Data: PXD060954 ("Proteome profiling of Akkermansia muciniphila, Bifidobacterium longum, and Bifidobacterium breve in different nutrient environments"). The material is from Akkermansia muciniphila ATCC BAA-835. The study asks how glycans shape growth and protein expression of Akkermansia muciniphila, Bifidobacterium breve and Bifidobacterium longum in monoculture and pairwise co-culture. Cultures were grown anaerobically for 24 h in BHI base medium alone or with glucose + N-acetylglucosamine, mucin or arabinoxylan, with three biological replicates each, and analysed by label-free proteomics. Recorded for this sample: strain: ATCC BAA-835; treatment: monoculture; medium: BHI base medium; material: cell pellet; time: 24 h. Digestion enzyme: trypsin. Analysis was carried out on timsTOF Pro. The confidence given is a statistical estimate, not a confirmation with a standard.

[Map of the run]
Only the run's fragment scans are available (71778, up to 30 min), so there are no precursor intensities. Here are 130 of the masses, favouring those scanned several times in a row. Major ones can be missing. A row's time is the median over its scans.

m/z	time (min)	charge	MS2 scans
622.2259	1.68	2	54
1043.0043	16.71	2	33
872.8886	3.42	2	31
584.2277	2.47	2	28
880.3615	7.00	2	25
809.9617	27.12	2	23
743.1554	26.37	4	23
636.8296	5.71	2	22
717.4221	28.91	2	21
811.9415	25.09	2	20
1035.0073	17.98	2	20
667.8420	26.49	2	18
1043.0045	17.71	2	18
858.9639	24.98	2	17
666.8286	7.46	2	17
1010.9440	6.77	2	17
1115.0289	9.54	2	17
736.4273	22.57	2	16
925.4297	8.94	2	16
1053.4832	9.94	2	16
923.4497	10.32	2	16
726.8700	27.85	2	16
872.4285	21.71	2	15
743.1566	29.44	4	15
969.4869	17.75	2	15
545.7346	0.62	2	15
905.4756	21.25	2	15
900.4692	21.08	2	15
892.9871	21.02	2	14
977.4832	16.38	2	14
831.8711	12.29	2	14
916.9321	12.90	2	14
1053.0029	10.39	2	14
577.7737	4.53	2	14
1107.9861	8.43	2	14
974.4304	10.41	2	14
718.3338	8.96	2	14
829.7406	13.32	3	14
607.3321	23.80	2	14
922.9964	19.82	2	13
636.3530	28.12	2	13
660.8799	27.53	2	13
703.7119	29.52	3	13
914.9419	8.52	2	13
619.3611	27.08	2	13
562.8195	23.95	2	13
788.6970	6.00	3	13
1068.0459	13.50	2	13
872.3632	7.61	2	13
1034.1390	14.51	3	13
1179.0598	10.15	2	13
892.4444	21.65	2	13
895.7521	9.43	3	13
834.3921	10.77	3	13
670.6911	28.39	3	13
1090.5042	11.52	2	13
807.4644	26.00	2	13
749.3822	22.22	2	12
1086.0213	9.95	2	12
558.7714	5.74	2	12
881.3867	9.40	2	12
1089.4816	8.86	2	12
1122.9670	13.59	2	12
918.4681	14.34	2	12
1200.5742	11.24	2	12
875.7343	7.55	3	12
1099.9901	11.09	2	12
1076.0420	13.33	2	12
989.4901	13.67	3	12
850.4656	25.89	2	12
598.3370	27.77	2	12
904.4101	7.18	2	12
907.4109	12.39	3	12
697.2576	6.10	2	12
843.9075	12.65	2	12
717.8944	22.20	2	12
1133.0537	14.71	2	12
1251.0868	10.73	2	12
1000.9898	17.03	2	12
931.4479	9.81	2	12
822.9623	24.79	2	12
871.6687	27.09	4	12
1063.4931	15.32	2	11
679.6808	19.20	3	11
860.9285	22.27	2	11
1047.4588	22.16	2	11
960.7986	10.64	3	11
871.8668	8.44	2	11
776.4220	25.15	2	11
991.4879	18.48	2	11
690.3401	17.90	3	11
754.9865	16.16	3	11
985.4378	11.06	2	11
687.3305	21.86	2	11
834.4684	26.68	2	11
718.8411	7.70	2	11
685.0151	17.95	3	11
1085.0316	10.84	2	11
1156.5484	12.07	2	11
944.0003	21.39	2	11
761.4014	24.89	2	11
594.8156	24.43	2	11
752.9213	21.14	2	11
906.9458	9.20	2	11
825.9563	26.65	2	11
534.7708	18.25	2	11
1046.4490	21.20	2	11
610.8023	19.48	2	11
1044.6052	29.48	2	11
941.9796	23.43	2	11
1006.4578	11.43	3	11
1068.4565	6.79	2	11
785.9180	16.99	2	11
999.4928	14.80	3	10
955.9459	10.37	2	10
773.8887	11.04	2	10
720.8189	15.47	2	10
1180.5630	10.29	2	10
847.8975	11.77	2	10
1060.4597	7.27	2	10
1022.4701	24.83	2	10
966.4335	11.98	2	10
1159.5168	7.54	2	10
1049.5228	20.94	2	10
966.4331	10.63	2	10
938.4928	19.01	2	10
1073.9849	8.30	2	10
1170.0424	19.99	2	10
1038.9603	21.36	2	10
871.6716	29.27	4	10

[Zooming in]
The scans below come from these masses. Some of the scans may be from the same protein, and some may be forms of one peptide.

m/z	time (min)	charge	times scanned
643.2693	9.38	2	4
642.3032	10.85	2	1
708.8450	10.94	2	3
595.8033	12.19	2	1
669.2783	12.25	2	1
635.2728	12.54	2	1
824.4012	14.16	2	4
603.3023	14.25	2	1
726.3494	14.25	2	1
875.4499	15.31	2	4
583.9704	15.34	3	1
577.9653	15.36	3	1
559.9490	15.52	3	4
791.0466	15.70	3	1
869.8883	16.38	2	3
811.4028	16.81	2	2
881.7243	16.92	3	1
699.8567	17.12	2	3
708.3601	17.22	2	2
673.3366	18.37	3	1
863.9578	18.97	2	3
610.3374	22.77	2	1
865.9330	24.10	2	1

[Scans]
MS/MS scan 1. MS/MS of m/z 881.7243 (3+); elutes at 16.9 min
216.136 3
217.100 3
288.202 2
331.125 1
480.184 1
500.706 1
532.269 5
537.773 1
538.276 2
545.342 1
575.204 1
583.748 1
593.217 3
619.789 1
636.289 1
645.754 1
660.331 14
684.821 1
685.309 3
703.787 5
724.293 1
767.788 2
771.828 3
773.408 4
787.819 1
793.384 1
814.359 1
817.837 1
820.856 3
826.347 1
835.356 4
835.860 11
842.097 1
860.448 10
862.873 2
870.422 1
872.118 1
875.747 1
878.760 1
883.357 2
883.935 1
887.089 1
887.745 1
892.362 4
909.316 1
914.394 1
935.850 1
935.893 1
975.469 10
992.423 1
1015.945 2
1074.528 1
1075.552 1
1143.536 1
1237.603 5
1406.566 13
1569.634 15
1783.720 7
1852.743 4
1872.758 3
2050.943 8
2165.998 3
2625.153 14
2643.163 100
Candidates:
1) FDDTNPSKEDQEYVDSIQEDIR - 90%
Protein: Glutamine--tRNA ligase (glnS, B2UNE7)
Labelled peaks: 288.202 y2+; 331.125 int. DTN; 532.269 y4+; 537.773 y9++; 575.204 b5-H2O+; 593.217 b5+; 660.331 y5+; 685.309 int. PSKEDQ; 703.787 b12++; 773.408 y6+; 826.347 b14-NH3++; 860.448 y7+; 883.357 b15-H2O++; 892.362 b15++; 975.469 y8+; 992.423 b17++; 1074.528 y9+; 1237.603 y10+; 1406.566 b12+; 1569.634 b13+; 1783.720 b15+; 1852.743 b16-H2O+; 2050.943 y17+; 2643.163 precursor+

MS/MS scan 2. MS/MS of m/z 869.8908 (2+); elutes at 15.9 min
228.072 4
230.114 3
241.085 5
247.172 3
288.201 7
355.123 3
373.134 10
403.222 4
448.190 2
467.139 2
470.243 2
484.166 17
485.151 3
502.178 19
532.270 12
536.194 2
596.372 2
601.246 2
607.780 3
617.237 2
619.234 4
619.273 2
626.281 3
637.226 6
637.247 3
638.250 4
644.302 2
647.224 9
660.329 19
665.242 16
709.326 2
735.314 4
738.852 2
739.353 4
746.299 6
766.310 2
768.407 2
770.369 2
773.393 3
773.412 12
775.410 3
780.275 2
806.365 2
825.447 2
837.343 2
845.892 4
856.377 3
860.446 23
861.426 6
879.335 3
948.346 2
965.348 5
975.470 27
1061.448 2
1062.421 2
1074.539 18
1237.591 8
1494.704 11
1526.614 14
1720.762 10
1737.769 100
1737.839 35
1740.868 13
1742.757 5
Against scan 1, the neutral mass is about 904.38 Da lighter. Shared peaks include that scan's y2+, y4+, y5+, y6+, y7+, y8+, y9+ and y10+. Shifted by that mass: that scan's b12+ to 502.178 (b4+ here), b13+ to 665.242 (b5+ here), b15+ to 879.335 (b7+ here).
Candidates:
1) EDQEYVDSIQEDIR - 99%
Protein: Glutamine--tRNA ligase (glnS, B2UNE7)
Labelled peaks: 288.201 y2+; 355.123 b3-H2O+; 373.134 b3+; 403.222 y3+; 484.166 b4-H2O+; 485.151 b4-NH3+; 502.178 b4+; 532.270 y4+; 536.194 int. DQEY; 637.247 a5+; 647.224 b5-H2O+; 660.329 y5+; 665.242 b5+; 738.852 y12-H2O++; 739.353 y12-H2O++ isotope; 746.299 b6-H2O+; 773.412 y6+; 860.446 y7+; 879.335 b7+; 948.346 b8-H2O+; 975.470 y8+; 1061.448 b9-H2O+; 1062.421 b9-NH3+; 1074.539 y9+; 1237.591 y10+; 1494.704 y12+

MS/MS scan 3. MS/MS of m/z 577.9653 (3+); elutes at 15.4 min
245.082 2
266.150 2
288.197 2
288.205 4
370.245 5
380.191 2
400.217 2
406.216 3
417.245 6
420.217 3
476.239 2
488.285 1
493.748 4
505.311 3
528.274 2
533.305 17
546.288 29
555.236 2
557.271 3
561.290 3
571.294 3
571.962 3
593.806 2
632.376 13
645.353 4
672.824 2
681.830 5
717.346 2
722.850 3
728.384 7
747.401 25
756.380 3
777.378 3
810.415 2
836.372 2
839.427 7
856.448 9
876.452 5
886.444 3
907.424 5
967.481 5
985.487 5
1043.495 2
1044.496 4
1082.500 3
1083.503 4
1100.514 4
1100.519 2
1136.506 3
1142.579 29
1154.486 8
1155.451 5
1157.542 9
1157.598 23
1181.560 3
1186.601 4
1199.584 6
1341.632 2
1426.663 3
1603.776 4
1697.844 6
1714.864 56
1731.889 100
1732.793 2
Candidates:
1) KGLAYVDEQT(-18.01)VEEIR - 90%
Protein: Glutamine--tRNA ligase (glnS, B2UNE7)
Labelled peaks: 288.205 y2+; 370.245 b4+; 400.217 y3-NH3+; 417.245 y3+; 420.217 y7-NH3++; 493.748 b9-H2O++; 505.311 a5+; 528.274 y4-H2O+; 533.305 b5+; 546.288 y4+; 571.962 precursor-H2O+++; 593.806 b11++; 632.376 b6+; 645.353 y5+; 672.824 y11-H2O++; 681.830 y11++; 717.346 y12++; 722.850 b13++; 728.384 y6+; 747.401 b7+; 839.427 y7-NH3+; 856.448 y7+; 876.452 b8+; 967.481 y8-H2O+; 985.487 y8+; 1082.500 y9-H2O+; 1083.503 y9-NH3+; 1100.519 y9+; 1181.560 y10-H2O+; 1186.601 b11+; 1199.584 y10+; 1426.663 b13-H2O+; 1603.776 y14+; 1731.889 precursor+

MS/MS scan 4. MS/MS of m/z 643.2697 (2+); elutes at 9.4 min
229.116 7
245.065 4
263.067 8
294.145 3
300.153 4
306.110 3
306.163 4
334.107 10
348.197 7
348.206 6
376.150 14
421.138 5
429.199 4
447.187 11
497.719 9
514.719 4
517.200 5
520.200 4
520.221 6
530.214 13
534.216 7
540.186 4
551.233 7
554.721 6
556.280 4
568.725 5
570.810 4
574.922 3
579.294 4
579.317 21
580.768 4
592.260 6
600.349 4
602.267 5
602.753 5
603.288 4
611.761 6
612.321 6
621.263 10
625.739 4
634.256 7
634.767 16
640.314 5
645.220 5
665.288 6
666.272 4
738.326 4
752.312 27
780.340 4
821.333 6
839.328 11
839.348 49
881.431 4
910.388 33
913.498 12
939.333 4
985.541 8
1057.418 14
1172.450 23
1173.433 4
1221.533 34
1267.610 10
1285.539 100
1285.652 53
Candidates:
1) IDM(+15.99)ASSNMNMR - 99%
Protein: Glutamine--tRNA ligase (glnS, B2UNE7)
Labelled peaks: 229.116 b2+; 306.110 int. M(+15.99)AS; 306.163 y2+; 334.107 int. DM(+15.99)A; 376.150 b3+; 421.138 int. DM(+15.99)AS; 447.187 b4+; 520.200 y9-H2O++; 534.216 b5+; 551.233 y4+; 621.263 b6+; 634.256 precursor-H2O++; 634.767 precursor-NH3++; 665.288 y5+; 752.312 y6+; 821.333 y7-H2O+; 839.348 y7+; 910.388 y8+; 1057.418 y9+; 1172.450 y10+

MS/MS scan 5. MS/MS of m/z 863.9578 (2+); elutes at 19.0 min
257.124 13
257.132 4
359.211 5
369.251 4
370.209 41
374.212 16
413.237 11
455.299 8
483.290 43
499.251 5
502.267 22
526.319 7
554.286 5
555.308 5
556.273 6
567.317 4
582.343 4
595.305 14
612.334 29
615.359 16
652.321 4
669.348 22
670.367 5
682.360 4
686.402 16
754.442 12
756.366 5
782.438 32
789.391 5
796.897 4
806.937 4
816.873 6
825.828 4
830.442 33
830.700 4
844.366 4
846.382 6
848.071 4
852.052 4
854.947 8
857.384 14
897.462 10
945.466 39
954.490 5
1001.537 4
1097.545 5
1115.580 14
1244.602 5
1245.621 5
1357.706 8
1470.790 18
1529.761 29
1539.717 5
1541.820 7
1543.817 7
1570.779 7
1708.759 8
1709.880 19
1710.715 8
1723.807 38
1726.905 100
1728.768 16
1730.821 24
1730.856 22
Candidates:
1) NAALLEGIDGSALQQAR - 99%
Protein: oligopeptidase A (Amuc_2040, B2UP79)
Labelled peaks: 257.124 b3+; 369.251 int. AALL; 370.209 b4+; 374.212 y3+; 413.237 int. LLEG; 455.299 a5+; 483.290 b5+; 502.267 y4+; 595.305 b6-NH3+; 612.334 b6+; 615.359 y5+; 652.321 b7-NH3+; 669.348 b7+; 686.402 y6+; 754.442 a8+; 782.438 b8+; 806.937 y16++; 830.442 y8+; 854.947 precursor-H2O++; 897.462 b9+; 945.466 y9+; 954.490 b10+; 1115.580 y11+; 1244.602 y12+; 1357.706 y13+; 1470.790 y14+; 1541.820 y15+; 1726.905 precursor+

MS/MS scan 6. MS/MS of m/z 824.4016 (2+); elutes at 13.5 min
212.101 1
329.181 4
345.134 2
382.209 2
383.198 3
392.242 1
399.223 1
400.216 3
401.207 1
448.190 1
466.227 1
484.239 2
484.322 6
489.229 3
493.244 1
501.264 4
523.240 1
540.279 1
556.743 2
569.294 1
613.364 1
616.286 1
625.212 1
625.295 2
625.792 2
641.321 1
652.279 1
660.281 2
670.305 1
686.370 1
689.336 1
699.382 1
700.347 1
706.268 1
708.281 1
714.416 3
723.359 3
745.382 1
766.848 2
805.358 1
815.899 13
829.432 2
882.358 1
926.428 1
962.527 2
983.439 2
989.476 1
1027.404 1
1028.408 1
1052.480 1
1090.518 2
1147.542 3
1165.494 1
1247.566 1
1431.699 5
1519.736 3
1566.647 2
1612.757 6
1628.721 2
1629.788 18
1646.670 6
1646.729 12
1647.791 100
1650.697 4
Candidates:
1) QSLATGTC(+57.02)DTEPVIR - 99%
Protein: oligopeptidase A (Amuc_2040, B2UP79)
Labelled peaks: 329.181 b3+; 382.209 b4-H2O+; 400.216 b4+; 484.239 b5-NH3+; 484.322 y4+; 501.264 b5+; 540.279 b6-H2O+; 613.364 y5+; 616.286 y11-NH3++; 641.321 b7-H2O+; 714.416 y6+; 815.899 precursor-NH3++; 829.432 y7+; 989.476 y8+; 1090.518 y9+; 1147.542 y10+; 1519.736 y14+; 1647.791 precursor+

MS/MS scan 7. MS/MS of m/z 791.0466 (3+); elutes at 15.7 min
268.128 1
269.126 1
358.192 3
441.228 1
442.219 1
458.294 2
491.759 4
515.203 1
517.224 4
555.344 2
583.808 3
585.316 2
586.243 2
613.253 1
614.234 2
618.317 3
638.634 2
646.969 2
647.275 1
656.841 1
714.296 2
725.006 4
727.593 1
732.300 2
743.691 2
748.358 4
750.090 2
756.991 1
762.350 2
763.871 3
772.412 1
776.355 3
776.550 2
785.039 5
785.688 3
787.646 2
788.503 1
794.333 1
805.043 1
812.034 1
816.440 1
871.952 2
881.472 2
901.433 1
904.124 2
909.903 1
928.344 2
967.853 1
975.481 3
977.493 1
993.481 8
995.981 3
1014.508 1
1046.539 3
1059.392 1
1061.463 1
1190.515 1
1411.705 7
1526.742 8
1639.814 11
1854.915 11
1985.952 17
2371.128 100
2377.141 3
Candidates:
1) AGAWMNTLDTGSPSTPETPGKPR - 90%
Protein: oligopeptidase A (Amuc_2040, B2UP79)
Labelled peaks: 491.759 y9++; 517.224 b5+; 583.808 y11++; 613.253 b6-H2O+; 614.234 b6-NH3+; 618.317 y12-H2O++; 714.296 b7-H2O+; 732.300 b7+; 748.358 y21+++; 763.871 y15++; 785.039 precursor-H2O+++; 881.472 y8+; 993.481 y19++; 1061.463 b10+; 1411.705 y14+; 1526.742 y15+; 1639.814 y16+; 1854.915 y18+; 1985.952 y19+; 2371.128 precursor+

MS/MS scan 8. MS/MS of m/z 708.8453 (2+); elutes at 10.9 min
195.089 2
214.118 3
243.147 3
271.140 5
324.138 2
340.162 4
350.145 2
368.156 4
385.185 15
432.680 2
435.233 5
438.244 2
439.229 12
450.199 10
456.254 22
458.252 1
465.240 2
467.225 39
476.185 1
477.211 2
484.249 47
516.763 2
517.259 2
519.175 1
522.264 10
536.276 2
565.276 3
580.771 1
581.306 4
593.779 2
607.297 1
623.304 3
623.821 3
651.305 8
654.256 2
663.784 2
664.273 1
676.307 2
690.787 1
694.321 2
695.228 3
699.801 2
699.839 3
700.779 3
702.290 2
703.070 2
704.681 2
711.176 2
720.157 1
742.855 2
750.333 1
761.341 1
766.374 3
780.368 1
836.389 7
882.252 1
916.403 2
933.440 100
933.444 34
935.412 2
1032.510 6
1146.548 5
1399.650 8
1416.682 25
Candidates:
1) GNVNVPGQESPYR - 99%
Protein: Glutamine--tRNA ligase (glnS, B2UNE7)
Labelled peaks: 214.118 int. NV; 243.147 a3+; 271.140 b3+; 368.156 b4-NH3+; 385.185 b4+; 435.233 y3+; 456.254 a5+; 467.225 y8++; 484.249 b5+; 516.763 y9++; 522.264 y4+; 565.276 y10-NH3++; 581.306 b6+; 623.304 y11++; 651.305 y5+; 699.839 precursor-H2O++; 766.374 b8+; 836.389 y7+; 916.403 y8-NH3+; 933.444 y8+; 1032.510 y9+; 1146.548 y10+; 1416.682 precursor+

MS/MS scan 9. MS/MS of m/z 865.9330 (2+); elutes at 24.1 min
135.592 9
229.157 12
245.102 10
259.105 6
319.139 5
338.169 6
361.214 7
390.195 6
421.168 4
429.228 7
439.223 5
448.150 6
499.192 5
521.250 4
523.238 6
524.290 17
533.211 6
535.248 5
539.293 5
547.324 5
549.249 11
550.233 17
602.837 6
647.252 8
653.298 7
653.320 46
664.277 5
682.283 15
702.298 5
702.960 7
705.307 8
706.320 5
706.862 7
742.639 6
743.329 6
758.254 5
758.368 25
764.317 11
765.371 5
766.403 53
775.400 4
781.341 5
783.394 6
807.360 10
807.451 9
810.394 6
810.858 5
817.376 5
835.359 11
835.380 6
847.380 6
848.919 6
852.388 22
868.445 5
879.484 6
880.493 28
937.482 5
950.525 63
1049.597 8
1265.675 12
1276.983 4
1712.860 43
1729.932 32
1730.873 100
Candidates:
1) FNGFTDVALLEYSVR - 90%
Protein: Glutamine--tRNA ligase (glnS, B2UNE7)
Labelled peaks: 319.139 b3+; 361.214 y3+; 421.168 int. GFTD; 524.290 y4+; 549.249 b5-H2O+; 550.233 b5-NH3+; 653.320 y5+; 664.277 b6-H2O+; 682.283 b6+; 706.862 y12++; 764.317 b7-NH3+; 766.403 y6+; 781.341 b7+; 783.394 y14-H2O++; 835.359 b8-NH3+; 852.388 b8+; 879.484 y7+; 950.525 y8+; 1049.597 y9+; 1265.675 y11+; 1730.873 precursor+

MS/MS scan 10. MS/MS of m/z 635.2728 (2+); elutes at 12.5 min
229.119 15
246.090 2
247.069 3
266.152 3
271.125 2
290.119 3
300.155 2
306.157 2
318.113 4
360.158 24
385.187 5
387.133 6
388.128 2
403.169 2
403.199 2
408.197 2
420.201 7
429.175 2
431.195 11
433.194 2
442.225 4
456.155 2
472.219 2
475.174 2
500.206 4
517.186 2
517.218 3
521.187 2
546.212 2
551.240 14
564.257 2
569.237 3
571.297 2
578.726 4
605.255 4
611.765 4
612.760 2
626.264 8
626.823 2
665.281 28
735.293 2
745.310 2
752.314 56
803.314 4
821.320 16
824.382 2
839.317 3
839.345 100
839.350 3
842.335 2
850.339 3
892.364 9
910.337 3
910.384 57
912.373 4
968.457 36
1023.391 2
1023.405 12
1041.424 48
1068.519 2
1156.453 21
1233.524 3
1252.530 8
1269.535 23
Compared with scan 4, the neutral mass is about 15.99 Da lighter. The peaks in common include that scan's b2+, y2+, y4+, y5+, y6+, y7+ and y8+. Shifted by that mass: scan 4's b3+ to 360.158, b4+ to 431.195, b6+ to 605.255, y9+ to 1041.424, y10+ to 1156.453.
Candidates:
1) IDMASSNMNMR - 99%
Protein: Glutamine--tRNA ligase (glnS, B2UNE7)
Labelled peaks: 229.119 b2+; 246.090 int. NM; 306.157 y2+; 318.113 int. DMA; 360.158 b3+; 403.169 y3-NH3+; 403.199 a4+; 420.201 y3+; 431.195 b4+; 551.240 y4+; 578.726 y10++; 605.255 b6+; 626.264 precursor-H2O++; 665.281 y5+; 735.293 y6-NH3+; 752.314 y6+; 839.350 y7+; 850.339 b8+; 892.364 y8-H2O+; 910.384 y8+; 1023.405 y9-H2O+; 1041.424 y9+; 1156.453 y10+; 1269.535 precursor+

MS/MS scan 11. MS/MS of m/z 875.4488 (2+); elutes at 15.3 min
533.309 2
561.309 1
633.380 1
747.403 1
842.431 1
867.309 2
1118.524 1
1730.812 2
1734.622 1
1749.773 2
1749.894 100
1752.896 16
Relative to scan 3, the neutral mass is about 18.01 Da heavier. Shared peaks include scan 3's b5+ and b7+. Moved by the same mass: that scan's y9+ to 1118.524.
Candidates:
1) KGLAYVDEQTVEEIR - 60%
2) something unlisted - 40%
Protein: Glutamine--tRNA ligase (glnS, B2UNE7), if the peptide is right
Labelled peaks: 533.309 b5+; 747.403 b7+; 1118.524 y9+; 1749.894 precursor+

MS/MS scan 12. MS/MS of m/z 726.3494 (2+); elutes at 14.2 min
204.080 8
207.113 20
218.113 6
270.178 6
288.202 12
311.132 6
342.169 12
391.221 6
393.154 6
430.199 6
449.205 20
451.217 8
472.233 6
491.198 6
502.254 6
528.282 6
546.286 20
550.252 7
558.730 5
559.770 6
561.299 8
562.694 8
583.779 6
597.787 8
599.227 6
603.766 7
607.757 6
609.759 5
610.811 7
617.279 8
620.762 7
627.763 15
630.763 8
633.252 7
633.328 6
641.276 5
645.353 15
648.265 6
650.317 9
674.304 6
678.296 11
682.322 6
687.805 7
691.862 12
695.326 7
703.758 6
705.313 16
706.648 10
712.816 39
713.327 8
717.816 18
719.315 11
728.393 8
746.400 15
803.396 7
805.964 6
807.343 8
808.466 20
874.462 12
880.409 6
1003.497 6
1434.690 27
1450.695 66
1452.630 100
Relative to scan 3, this peptide measures about 280.19 Da lighter. Shared peaks include scan 3's y2+, y4+ and y5+.
Candidates:
1) AYVDEQTVEEIR - 99%
Protein: Glutamine--tRNA ligase (glnS, B2UNE7)
Labelled peaks: 207.113 a2+; 288.202 y2+; 449.205 b4+; 502.254 y8++; 528.282 y4-H2O+; 546.286 y4+; 559.770 y9++; 645.353 y5+; 682.322 y11-NH3++; 728.393 y6-H2O+; 746.400 y6+; 807.343 b7+; 874.462 y7+; 1003.497 y8+

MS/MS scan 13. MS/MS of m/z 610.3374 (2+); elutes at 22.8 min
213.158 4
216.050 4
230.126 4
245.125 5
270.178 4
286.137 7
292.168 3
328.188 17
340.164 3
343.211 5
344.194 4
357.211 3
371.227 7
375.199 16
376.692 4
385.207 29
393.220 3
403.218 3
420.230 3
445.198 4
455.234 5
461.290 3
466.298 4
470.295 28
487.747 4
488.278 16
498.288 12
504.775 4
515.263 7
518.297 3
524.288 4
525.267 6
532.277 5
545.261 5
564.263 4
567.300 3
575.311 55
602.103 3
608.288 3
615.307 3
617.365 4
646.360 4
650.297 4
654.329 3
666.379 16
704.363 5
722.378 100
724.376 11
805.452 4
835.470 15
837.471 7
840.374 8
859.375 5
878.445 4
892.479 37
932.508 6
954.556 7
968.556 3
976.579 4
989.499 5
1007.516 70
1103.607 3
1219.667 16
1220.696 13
Candidates:
1) VLDGLFSLAER - 99%
Protein: oligopeptidase A (Amuc_2040, B2UP79)
Labelled peaks: 213.158 b2+; 286.137 int. LDG; 328.188 b3+; 357.211 a4+; 375.199 y3+; 385.207 b4+; 470.295 a5+; 488.278 y4+; 498.288 b5+; 575.311 y5+; 704.363 y6-H2O+; 722.378 y6+; 835.470 y7+; 892.479 y8+; 989.499 y9-H2O+; 1007.516 y9+; 1219.667 precursor+

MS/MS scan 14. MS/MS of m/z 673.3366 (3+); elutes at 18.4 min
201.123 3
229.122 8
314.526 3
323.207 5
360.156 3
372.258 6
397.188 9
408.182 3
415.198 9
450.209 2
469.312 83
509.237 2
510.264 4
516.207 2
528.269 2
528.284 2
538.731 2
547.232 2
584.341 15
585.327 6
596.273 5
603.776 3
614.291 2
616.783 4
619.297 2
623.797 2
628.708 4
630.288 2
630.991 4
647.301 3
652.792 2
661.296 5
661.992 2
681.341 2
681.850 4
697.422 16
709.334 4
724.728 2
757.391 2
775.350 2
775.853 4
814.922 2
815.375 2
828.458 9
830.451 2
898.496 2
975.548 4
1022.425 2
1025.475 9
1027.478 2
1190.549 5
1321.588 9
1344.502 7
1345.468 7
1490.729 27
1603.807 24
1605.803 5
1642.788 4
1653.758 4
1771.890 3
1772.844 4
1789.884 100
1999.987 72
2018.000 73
Candidates:
1) EVWIERDDFMLDPPKK - 99%
Protein: Glutamine--tRNA ligase (glnS, B2UNE7)
Labelled peaks: 201.123 a2+; 229.122 b2+; 323.207 int. PPK; 360.156 int. MLD; 372.258 y3+; 397.188 b3-H2O+; 415.198 b3+; 469.312 y4+; 510.264 b4-H2O+; 516.207 int. ERDD; 528.284 b4+; 584.341 y5+; 652.792 b10-NH3++; 661.296 b10++; 681.341 y11++; 697.422 y6+; 709.334 b11-NH3++; 775.350 b12++; 775.853 b12++ isotope; 815.375 b13-NH3++; 828.458 y7+; 975.548 y8+; 1025.475 b8-H2O+; 1190.549 b9+; 1321.588 b10+; 1490.729 y12+; 1603.807 y13+; 1771.890 y14-H2O+; 1772.844 y14-NH3+; 1789.884 y14+; 2018.000 precursor+

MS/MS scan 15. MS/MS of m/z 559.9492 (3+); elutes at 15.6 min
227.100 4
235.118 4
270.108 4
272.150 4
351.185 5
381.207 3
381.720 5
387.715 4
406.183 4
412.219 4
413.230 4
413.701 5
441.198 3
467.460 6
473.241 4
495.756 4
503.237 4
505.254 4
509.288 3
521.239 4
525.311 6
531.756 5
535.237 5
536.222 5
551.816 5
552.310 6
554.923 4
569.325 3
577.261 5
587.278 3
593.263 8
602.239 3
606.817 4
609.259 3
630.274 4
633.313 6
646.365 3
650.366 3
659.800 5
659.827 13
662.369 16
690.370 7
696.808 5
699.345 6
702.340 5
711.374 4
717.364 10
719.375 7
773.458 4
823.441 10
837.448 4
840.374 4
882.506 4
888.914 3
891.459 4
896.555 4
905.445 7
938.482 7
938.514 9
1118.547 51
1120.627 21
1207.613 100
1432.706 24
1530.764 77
Candidates:
1) FPPEPN(+0.98)GYLHIGHAK - 65%
2) something unlisted - 35%
Protein: Glutamine--tRNA ligase (glnS, B2UNE7), if the peptide is right
Labelled peaks: 227.100 int. PE; 270.108 int. PN(+0.98)G; 525.311 y5+; 577.261 b10++; 659.827 y12-H2O++; 662.369 y6+; 717.364 y13++; 938.514 y8+; 1207.613 y11+; 1530.764 y14+

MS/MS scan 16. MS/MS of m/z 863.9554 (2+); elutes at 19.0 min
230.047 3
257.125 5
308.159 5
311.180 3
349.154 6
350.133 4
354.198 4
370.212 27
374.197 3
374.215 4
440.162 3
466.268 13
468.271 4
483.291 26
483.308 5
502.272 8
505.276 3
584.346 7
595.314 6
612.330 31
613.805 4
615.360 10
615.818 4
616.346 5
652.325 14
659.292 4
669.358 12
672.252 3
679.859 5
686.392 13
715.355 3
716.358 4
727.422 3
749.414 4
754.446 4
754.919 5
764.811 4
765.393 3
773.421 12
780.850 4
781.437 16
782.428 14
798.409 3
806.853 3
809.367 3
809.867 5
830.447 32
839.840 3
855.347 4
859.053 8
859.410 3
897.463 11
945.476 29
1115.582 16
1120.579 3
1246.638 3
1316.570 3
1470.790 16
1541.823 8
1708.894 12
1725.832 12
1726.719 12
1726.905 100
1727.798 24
Same precursor as scan 5 and at about the same time. Shared peaks include that scan's y4+, y5+, y6+, y8+, y9+, y11+, y14+ and y15+.
Candidates:
1) NAALLEGIDGSALQQAR - 99%
Protein: oligopeptidase A (Amuc_2040, B2UP79)
Labelled peaks: 257.125 b3+; 370.212 b4+; 374.215 y3+; 466.268 b5-NH3+; 483.291 b5+; 502.272 y4+; 595.314 b6-NH3+; 612.330 b6+; 613.805 y12-H2O++; 615.360 y5+; 652.325 b7-NH3+; 669.358 b7+; 686.392 y6+; 754.446 a8+; 773.421 y7+; 782.428 b8+; 798.409 y16-NH3++; 830.447 y8+; 897.463 b9+; 945.476 y9+; 1115.582 y11+; 1470.790 y14+; 1541.823 y15+; 1726.905 precursor+

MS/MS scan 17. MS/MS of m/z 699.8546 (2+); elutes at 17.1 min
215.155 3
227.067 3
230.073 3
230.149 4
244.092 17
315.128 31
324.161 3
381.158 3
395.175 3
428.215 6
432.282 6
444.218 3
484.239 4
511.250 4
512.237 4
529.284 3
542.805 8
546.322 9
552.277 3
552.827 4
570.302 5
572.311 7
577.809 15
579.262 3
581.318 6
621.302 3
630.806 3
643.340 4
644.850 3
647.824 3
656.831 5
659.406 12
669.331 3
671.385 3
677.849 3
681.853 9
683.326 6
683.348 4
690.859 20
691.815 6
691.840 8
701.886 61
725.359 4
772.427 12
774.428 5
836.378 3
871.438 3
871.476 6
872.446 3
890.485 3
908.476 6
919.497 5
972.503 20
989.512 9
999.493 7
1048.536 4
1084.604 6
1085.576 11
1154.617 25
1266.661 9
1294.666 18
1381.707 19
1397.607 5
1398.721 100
Candidates:
1) LTGQENARLNPW - 35%
2) something unlisted - 65%
Protein: oligopeptidase A (Amuc_2040, B2UP79), if the peptide is right
Labelled peaks: 511.250 b5-H2O+; 512.237 b5-NH3+; 529.284 y4+; 690.859 precursor-H2O++; 999.493 y8+; 1398.721 precursor+

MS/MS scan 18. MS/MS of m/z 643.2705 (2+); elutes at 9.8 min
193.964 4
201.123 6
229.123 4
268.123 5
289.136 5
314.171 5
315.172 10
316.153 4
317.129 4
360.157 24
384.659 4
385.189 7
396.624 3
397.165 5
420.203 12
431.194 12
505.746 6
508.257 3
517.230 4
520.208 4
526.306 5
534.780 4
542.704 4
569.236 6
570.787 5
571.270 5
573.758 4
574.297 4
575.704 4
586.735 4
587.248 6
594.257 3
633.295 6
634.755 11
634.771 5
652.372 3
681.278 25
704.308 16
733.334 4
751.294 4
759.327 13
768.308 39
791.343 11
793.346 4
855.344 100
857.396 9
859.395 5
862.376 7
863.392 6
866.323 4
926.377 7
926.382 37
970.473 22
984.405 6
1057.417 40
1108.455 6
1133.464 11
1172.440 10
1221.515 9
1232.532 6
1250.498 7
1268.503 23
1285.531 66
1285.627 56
Same precursor as scan 4 and at about the same time. A modification may sit on another residue here, which would move the fragments between the two sites. Shared peaks include scan 4's b2+, y9+ and y10+.
Candidates:
1) IDMASSNM(+15.99)NMR - 98%
Protein: Glutamine--tRNA ligase (glnS, B2UNE7)
Labelled peaks: 201.123 a2+; 229.123 b2+; 289.136 y2-NH3+; 360.157 b3+; 384.659 y6++; 420.203 y3+; 431.194 b4+; 520.208 y9-H2O++; 586.735 y10++; 587.248 b6-H2O+; 634.755 precursor-NH3++; 681.278 y5+; 704.308 y6-CH4SO+; 751.294 y6-NH3+; 768.308 y6+; 791.343 y7-CH4SO+; 855.344 y7+; 862.376 y8-CH4SO+; 866.323 b8+; 926.382 y8+; 1057.417 y9+; 1172.440 y10+; 1285.531 precursor+

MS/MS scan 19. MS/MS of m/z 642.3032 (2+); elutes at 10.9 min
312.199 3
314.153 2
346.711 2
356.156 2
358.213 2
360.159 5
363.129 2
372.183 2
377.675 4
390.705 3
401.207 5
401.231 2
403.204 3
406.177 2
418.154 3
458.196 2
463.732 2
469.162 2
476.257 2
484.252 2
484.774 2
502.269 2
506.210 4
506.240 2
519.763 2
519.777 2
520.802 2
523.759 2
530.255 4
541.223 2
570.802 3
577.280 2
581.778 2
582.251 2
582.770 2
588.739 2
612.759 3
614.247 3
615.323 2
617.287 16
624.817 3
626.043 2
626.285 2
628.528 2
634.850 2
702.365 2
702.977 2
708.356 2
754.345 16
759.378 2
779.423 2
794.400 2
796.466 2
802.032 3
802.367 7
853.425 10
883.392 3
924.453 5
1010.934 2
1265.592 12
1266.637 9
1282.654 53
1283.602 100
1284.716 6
Candidates:
1) MDLAVHSEPER - 99%
Protein: oligopeptidase A (Amuc_2040, B2UP79)
Labelled peaks: 360.159 b3+; 377.675 b7++; 401.207 y3+; 502.269 a5+; 530.255 b5+; 617.287 y5+; 754.345 b7+; 853.425 y7+; 883.392 b8+; 924.453 y8+; 1283.602 precursor+

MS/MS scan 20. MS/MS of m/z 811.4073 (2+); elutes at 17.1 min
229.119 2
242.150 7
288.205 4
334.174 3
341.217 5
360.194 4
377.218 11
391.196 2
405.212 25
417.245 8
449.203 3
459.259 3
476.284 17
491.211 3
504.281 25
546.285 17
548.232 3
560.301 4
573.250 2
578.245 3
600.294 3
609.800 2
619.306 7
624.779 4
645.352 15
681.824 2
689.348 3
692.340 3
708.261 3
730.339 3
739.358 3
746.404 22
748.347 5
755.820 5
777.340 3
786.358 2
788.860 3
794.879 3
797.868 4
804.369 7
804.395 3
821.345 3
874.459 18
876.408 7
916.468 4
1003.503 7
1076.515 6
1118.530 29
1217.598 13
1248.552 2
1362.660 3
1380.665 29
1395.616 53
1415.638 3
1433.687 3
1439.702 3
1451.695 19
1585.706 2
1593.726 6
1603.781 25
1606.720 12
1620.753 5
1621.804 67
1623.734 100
Compared with scan 12, this peptide measures about 170.12 Da heavier. Shared peaks include that scan's y2+, y4+, y5+, y6+, y7+ and y8+.
Candidates:
1) GLAYVDEQTVEEIR - 99%
Protein: Glutamine--tRNA ligase (glnS, B2UNE7)
Labelled peaks: 229.119 int. VE; 242.150 b3+; 288.205 y2+; 334.174 int. AYV; 377.218 a4+; 405.212 b4+; 417.245 y3+; 449.203 int. AYVD; 476.284 a5+; 504.281 b5+; 546.285 y4+; 600.294 y10-H2O++; 619.306 b6+; 645.352 y5+; 681.824 y11-H2O++; 730.339 b7-H2O+; 746.404 y6+; 748.347 b7+; 874.459 y7+; 876.408 b8+; 1003.503 y8+; 1076.515 b10+; 1118.530 y9+; 1217.598 y10+; 1362.660 y11-H2O+; 1380.665 y11+; 1433.687 y12-H2O+; 1451.695 y12+; 1621.804 precursor+

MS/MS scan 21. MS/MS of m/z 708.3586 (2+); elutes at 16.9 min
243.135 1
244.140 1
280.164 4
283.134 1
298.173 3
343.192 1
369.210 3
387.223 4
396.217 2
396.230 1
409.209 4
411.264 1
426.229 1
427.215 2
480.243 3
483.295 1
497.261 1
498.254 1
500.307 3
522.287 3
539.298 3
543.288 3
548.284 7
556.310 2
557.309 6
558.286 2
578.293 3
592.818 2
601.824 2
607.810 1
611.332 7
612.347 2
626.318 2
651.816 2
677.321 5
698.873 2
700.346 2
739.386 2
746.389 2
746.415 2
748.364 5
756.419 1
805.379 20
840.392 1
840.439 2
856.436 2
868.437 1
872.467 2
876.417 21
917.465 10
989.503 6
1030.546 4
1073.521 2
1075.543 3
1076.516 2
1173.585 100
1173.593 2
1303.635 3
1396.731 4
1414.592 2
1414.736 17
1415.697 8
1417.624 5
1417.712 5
Candidates:
1) LEPSLAGAEPEFR - 99%
Protein: Glutamine--tRNA ligase (glnS, B2UNE7)
Labelled peaks: 243.135 b2+; 280.164 int. PSL-H2O; 298.173 int. PSL; 369.210 int. PSLA; 409.209 b4-H2O+; 426.229 int. PSLAG; 427.215 b4+; 522.287 b5-H2O+; 548.284 y4+; 578.293 y11-H2O++; 611.332 b6+; 651.816 y12++; 677.321 y5+; 739.386 b8+; 748.364 y6+; 805.379 y7+; 840.439 a9+; 868.437 b9+; 876.417 y8+; 989.503 y9+; 1076.516 y10+; 1173.593 y11+

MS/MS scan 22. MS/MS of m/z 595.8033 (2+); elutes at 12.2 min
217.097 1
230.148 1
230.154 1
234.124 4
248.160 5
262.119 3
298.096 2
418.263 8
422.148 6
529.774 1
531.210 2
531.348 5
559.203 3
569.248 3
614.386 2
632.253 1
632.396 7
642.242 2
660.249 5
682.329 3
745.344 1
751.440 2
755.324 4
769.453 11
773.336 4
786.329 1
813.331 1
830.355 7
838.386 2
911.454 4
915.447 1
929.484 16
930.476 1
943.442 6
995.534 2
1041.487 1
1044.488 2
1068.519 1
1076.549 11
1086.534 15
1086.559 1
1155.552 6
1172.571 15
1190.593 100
Candidates:
1) NFC(+57.02)HTIGITK - 99%
Protein: Glutamine--tRNA ligase (glnS, B2UNE7)
Labelled peaks: 230.148 y2-H2O+; 234.124 a2+; 248.160 y2+; 262.119 b2+; 298.096 int. C(+57.02)H; 418.263 y4+; 422.148 b3+; 529.774 y9-H2O++; 531.210 a4+; 531.348 y5+; 559.203 b4+; 614.386 y6-H2O+; 632.396 y6+; 642.242 b5-H2O+; 660.249 b5+; 745.344 a6+; 751.440 y7-H2O+; 755.324 b6-H2O+; 769.453 y7+; 773.336 b6+; 813.331 b7-NH3+; 830.355 b7+; 915.447 a8+; 929.484 y8+; 943.442 b8+; 1044.488 b9+; 1076.549 y9+; 1190.593 precursor+

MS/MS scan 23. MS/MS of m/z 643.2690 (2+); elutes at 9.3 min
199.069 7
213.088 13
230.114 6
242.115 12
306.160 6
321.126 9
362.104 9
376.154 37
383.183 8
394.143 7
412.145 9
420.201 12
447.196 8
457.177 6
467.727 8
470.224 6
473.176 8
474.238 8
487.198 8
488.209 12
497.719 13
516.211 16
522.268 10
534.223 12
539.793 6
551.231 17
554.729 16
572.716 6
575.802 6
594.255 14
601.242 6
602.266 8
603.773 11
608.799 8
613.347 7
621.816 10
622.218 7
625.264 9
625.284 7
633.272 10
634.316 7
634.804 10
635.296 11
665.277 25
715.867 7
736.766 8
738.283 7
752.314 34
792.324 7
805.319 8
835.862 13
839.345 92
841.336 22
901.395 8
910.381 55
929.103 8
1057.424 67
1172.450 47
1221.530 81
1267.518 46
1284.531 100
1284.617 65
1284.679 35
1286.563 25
The same precursor as scan 4 and at about the same time. Recurring here: that scan's b5+, y2+, y5+, y6+, y7+, y8+, y9+ and y10+.
Candidates:
1) IDM(+15.99)ASSNMNMR - 99%
Protein: Glutamine--tRNA ligase (glnS, B2UNE7)
Labelled peaks: 306.160 y2+; 376.154 b3+; 420.201 y3+; 447.196 b4+; 470.224 b5-CH4SO+; 516.211 b5-H2O+; 534.223 b5+; 665.277 y5+; 752.314 y6+; 839.345 y7+; 910.381 y8+; 1057.424 y9+; 1172.450 y10+

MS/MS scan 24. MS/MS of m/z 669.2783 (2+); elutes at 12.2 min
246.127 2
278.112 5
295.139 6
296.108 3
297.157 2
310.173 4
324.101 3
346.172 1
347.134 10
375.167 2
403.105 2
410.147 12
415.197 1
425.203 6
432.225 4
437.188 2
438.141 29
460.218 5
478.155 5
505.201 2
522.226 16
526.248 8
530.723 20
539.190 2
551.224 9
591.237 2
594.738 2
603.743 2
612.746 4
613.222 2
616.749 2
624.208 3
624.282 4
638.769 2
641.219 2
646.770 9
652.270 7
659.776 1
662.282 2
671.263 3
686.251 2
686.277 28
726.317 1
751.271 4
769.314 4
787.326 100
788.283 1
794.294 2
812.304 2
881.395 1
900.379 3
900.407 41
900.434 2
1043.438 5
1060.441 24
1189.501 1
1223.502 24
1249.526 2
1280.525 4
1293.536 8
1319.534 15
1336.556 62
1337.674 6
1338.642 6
Candidates:
1) GGYC(+57.02)ITC(+57.02)TDYK - 99%
Protein: Glutamine--tRNA ligase (glnS, B2UNE7)
Labelled peaks: 278.112 b3+; 296.108 int. YC(+57.02)-CO; 310.173 y2+; 324.101 int. YC(+57.02); 375.167 int. C(+57.02)IT; 410.147 a4+; 425.203 y3+; 438.141 b4+; 478.155 int. TC(+57.02)TD; 526.248 y4+; 530.723 y8++; 551.224 b5+; 603.743 y9-NH3++; 624.282 a6+; 652.270 b6+; 686.277 y5+; 769.314 y6-H2O+; 787.326 y6+; 794.294 b7-H2O+; 812.304 b7+; 900.407 y7+; 1060.441 y8+; 1223.502 y9+; 1280.525 y10+

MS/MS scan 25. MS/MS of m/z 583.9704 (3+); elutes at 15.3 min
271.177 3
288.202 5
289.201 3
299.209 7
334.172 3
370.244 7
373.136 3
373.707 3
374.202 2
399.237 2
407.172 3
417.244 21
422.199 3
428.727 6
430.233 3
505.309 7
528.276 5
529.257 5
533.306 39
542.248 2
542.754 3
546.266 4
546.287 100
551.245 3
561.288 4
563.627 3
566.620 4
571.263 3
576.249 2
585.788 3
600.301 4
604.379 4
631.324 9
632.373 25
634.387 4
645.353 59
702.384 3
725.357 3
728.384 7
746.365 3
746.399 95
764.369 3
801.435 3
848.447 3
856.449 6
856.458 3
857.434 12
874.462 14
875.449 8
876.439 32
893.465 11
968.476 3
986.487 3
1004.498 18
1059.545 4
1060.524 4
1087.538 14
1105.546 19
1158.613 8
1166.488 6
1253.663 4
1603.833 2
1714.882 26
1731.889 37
Relative to scan 3, the neutral mass is about 18.02 Da heavier. The peaks in common include that scan's b4+, b5+, b6+, b8+, y2+, y3+, y4+ and y5+. Moved by the same mass: that scan's y6+ to 746.399, y7+ to 874.462.
Candidates:
1) KGLAYVDEQTVEEIR - 99%
Protein: Glutamine--tRNA ligase (glnS, B2UNE7)
Labelled peaks: 271.177 y2-NH3+; 288.202 y2+; 299.209 b3+; 370.244 b4+; 373.136 int. DEQ; 373.707 y6++; 374.202 b7++; 399.237 y3-H2O+; 417.244 y3+; 428.727 y7-H2O++; 505.309 a5+; 528.276 y4-H2O+; 529.257 y4-NH3+; 533.306 b5+; 546.287 y4+; 600.301 y10-H2O++; 604.379 a6+; 632.373 b6+; 645.353 y5+; 728.384 y6-H2O+; 746.399 y6+; 848.447 a8+; 856.449 y7-H2O+; 857.434 y7-NH3+; 874.462 y7+; 875.449 precursor++; 876.439 b8+; 986.487 b9-H2O+; 1004.498 b9+; 1087.538 b10-H2O+; 1105.546 b10+

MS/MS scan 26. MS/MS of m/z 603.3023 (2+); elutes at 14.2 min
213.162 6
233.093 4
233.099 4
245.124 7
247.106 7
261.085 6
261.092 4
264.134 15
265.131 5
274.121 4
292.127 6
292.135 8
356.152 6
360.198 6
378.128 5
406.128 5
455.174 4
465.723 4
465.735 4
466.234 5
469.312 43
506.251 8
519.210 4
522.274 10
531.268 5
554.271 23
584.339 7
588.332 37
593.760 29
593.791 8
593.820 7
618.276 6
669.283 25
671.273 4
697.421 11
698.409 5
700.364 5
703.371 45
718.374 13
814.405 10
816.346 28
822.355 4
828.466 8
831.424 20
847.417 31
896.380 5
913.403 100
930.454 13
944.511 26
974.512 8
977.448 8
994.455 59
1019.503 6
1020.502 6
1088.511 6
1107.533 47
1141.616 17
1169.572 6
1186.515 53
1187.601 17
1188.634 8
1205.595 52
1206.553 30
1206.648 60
Relative to scan 14, the neutral mass is about 812.40 Da lighter. The peaks in common include that scan's y4+, y5+, y6+ and y7+.
Candidates:
1) DDFMLDPPKK - 70%
2) something unlisted - 30%
Protein: Glutamine--tRNA ligase (glnS, B2UNE7), if the peptide is right
Labelled peaks: 378.128 b3+; 469.312 y4+; 584.339 y5+; 697.421 y6+; 828.466 y7+
Apparently also in the isolation window: VLM(+15.99)EEPFTPK/2 at m/z 603.80, with 618.276 b5+; 718.374 y6+; 847.417 y7+; 994.455 y8+; 1107.533 y9+

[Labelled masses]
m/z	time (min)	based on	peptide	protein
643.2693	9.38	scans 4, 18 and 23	IDM(+15.99)ASSNMNMR	glnS
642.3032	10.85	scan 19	MDLAVHSEPER	oligopeptidase A (B2UP79)
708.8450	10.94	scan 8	GNVNVPGQESPYR	glnS
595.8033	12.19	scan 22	NFC(+57.02)HTIGITK	glnS
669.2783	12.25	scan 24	GGYC(+57.02)ITC(+57.02)TDYK	glnS
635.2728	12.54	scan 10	IDMASSNMNMR	glnS
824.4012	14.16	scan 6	QSLATGTC(+57.02)DTEPVIR	oligopeptidase A (B2UP79)
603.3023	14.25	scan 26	DDFMLDPPKK (uncertain)	glnS, if the peptide is right
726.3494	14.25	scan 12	AYVDEQTVEEIR	glnS
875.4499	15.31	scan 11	KGLAYVDEQTVEEIR (uncertain)	glnS, if the peptide is right
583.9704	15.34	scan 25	KGLAYVDEQTVEEIR	glnS
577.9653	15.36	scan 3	KGLAYVDEQT(-18.01)VEEIR	glnS
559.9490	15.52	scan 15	FPPEPN(+0.98)GYLHIGHAK (uncertain)	glnS, if the peptide is right
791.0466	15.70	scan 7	AGAWMNTLDTGSPSTPETPGKPR	oligopeptidase A (B2UP79)
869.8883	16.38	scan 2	EDQEYVDSIQEDIR	glnS
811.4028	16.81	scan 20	GLAYVDEQTVEEIR	glnS
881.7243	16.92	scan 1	FDDTNPSKEDQEYVDSIQEDIR	glnS
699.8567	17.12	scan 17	LTGQENARLNPW (only a guess)	oligopeptidase A (B2UP79), if the peptide is right
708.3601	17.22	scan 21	LEPSLAGAEPEFR	glnS
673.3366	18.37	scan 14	EVWIERDDFMLDPPKK	glnS
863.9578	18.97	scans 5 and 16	NAALLEGIDGSALQQAR	oligopeptidase A (B2UP79)
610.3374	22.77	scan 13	VLDGLFSLAER	oligopeptidase A (B2UP79)
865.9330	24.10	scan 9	FNGFTDVALLEYSVR	glnS

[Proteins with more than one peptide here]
- Scans 1, 2, 3, 4, 8, 9, 10, 12, 14, 18, 20, 21, 22, 23, 24 and 25: 12 peptides of Glutamine--tRNA ligase (glnS, B2UNE7). These scans cover residues 67-88, 118-132, 136-148, 178-188, 310-334, 387-402, 416-426 and 508-520 of its 559 residues. Scans 11, 15 and 26 may belong here too.
- Scans 5, 6, 7, 13, 16 and 19: 5 peptides of oligopeptidase A (Amuc_2040, B2UP79). These scans cover residues 212-228, 273-287, 391-401, 463-485 and 601-611 of its 726 residues. Scan 17 may belong here too.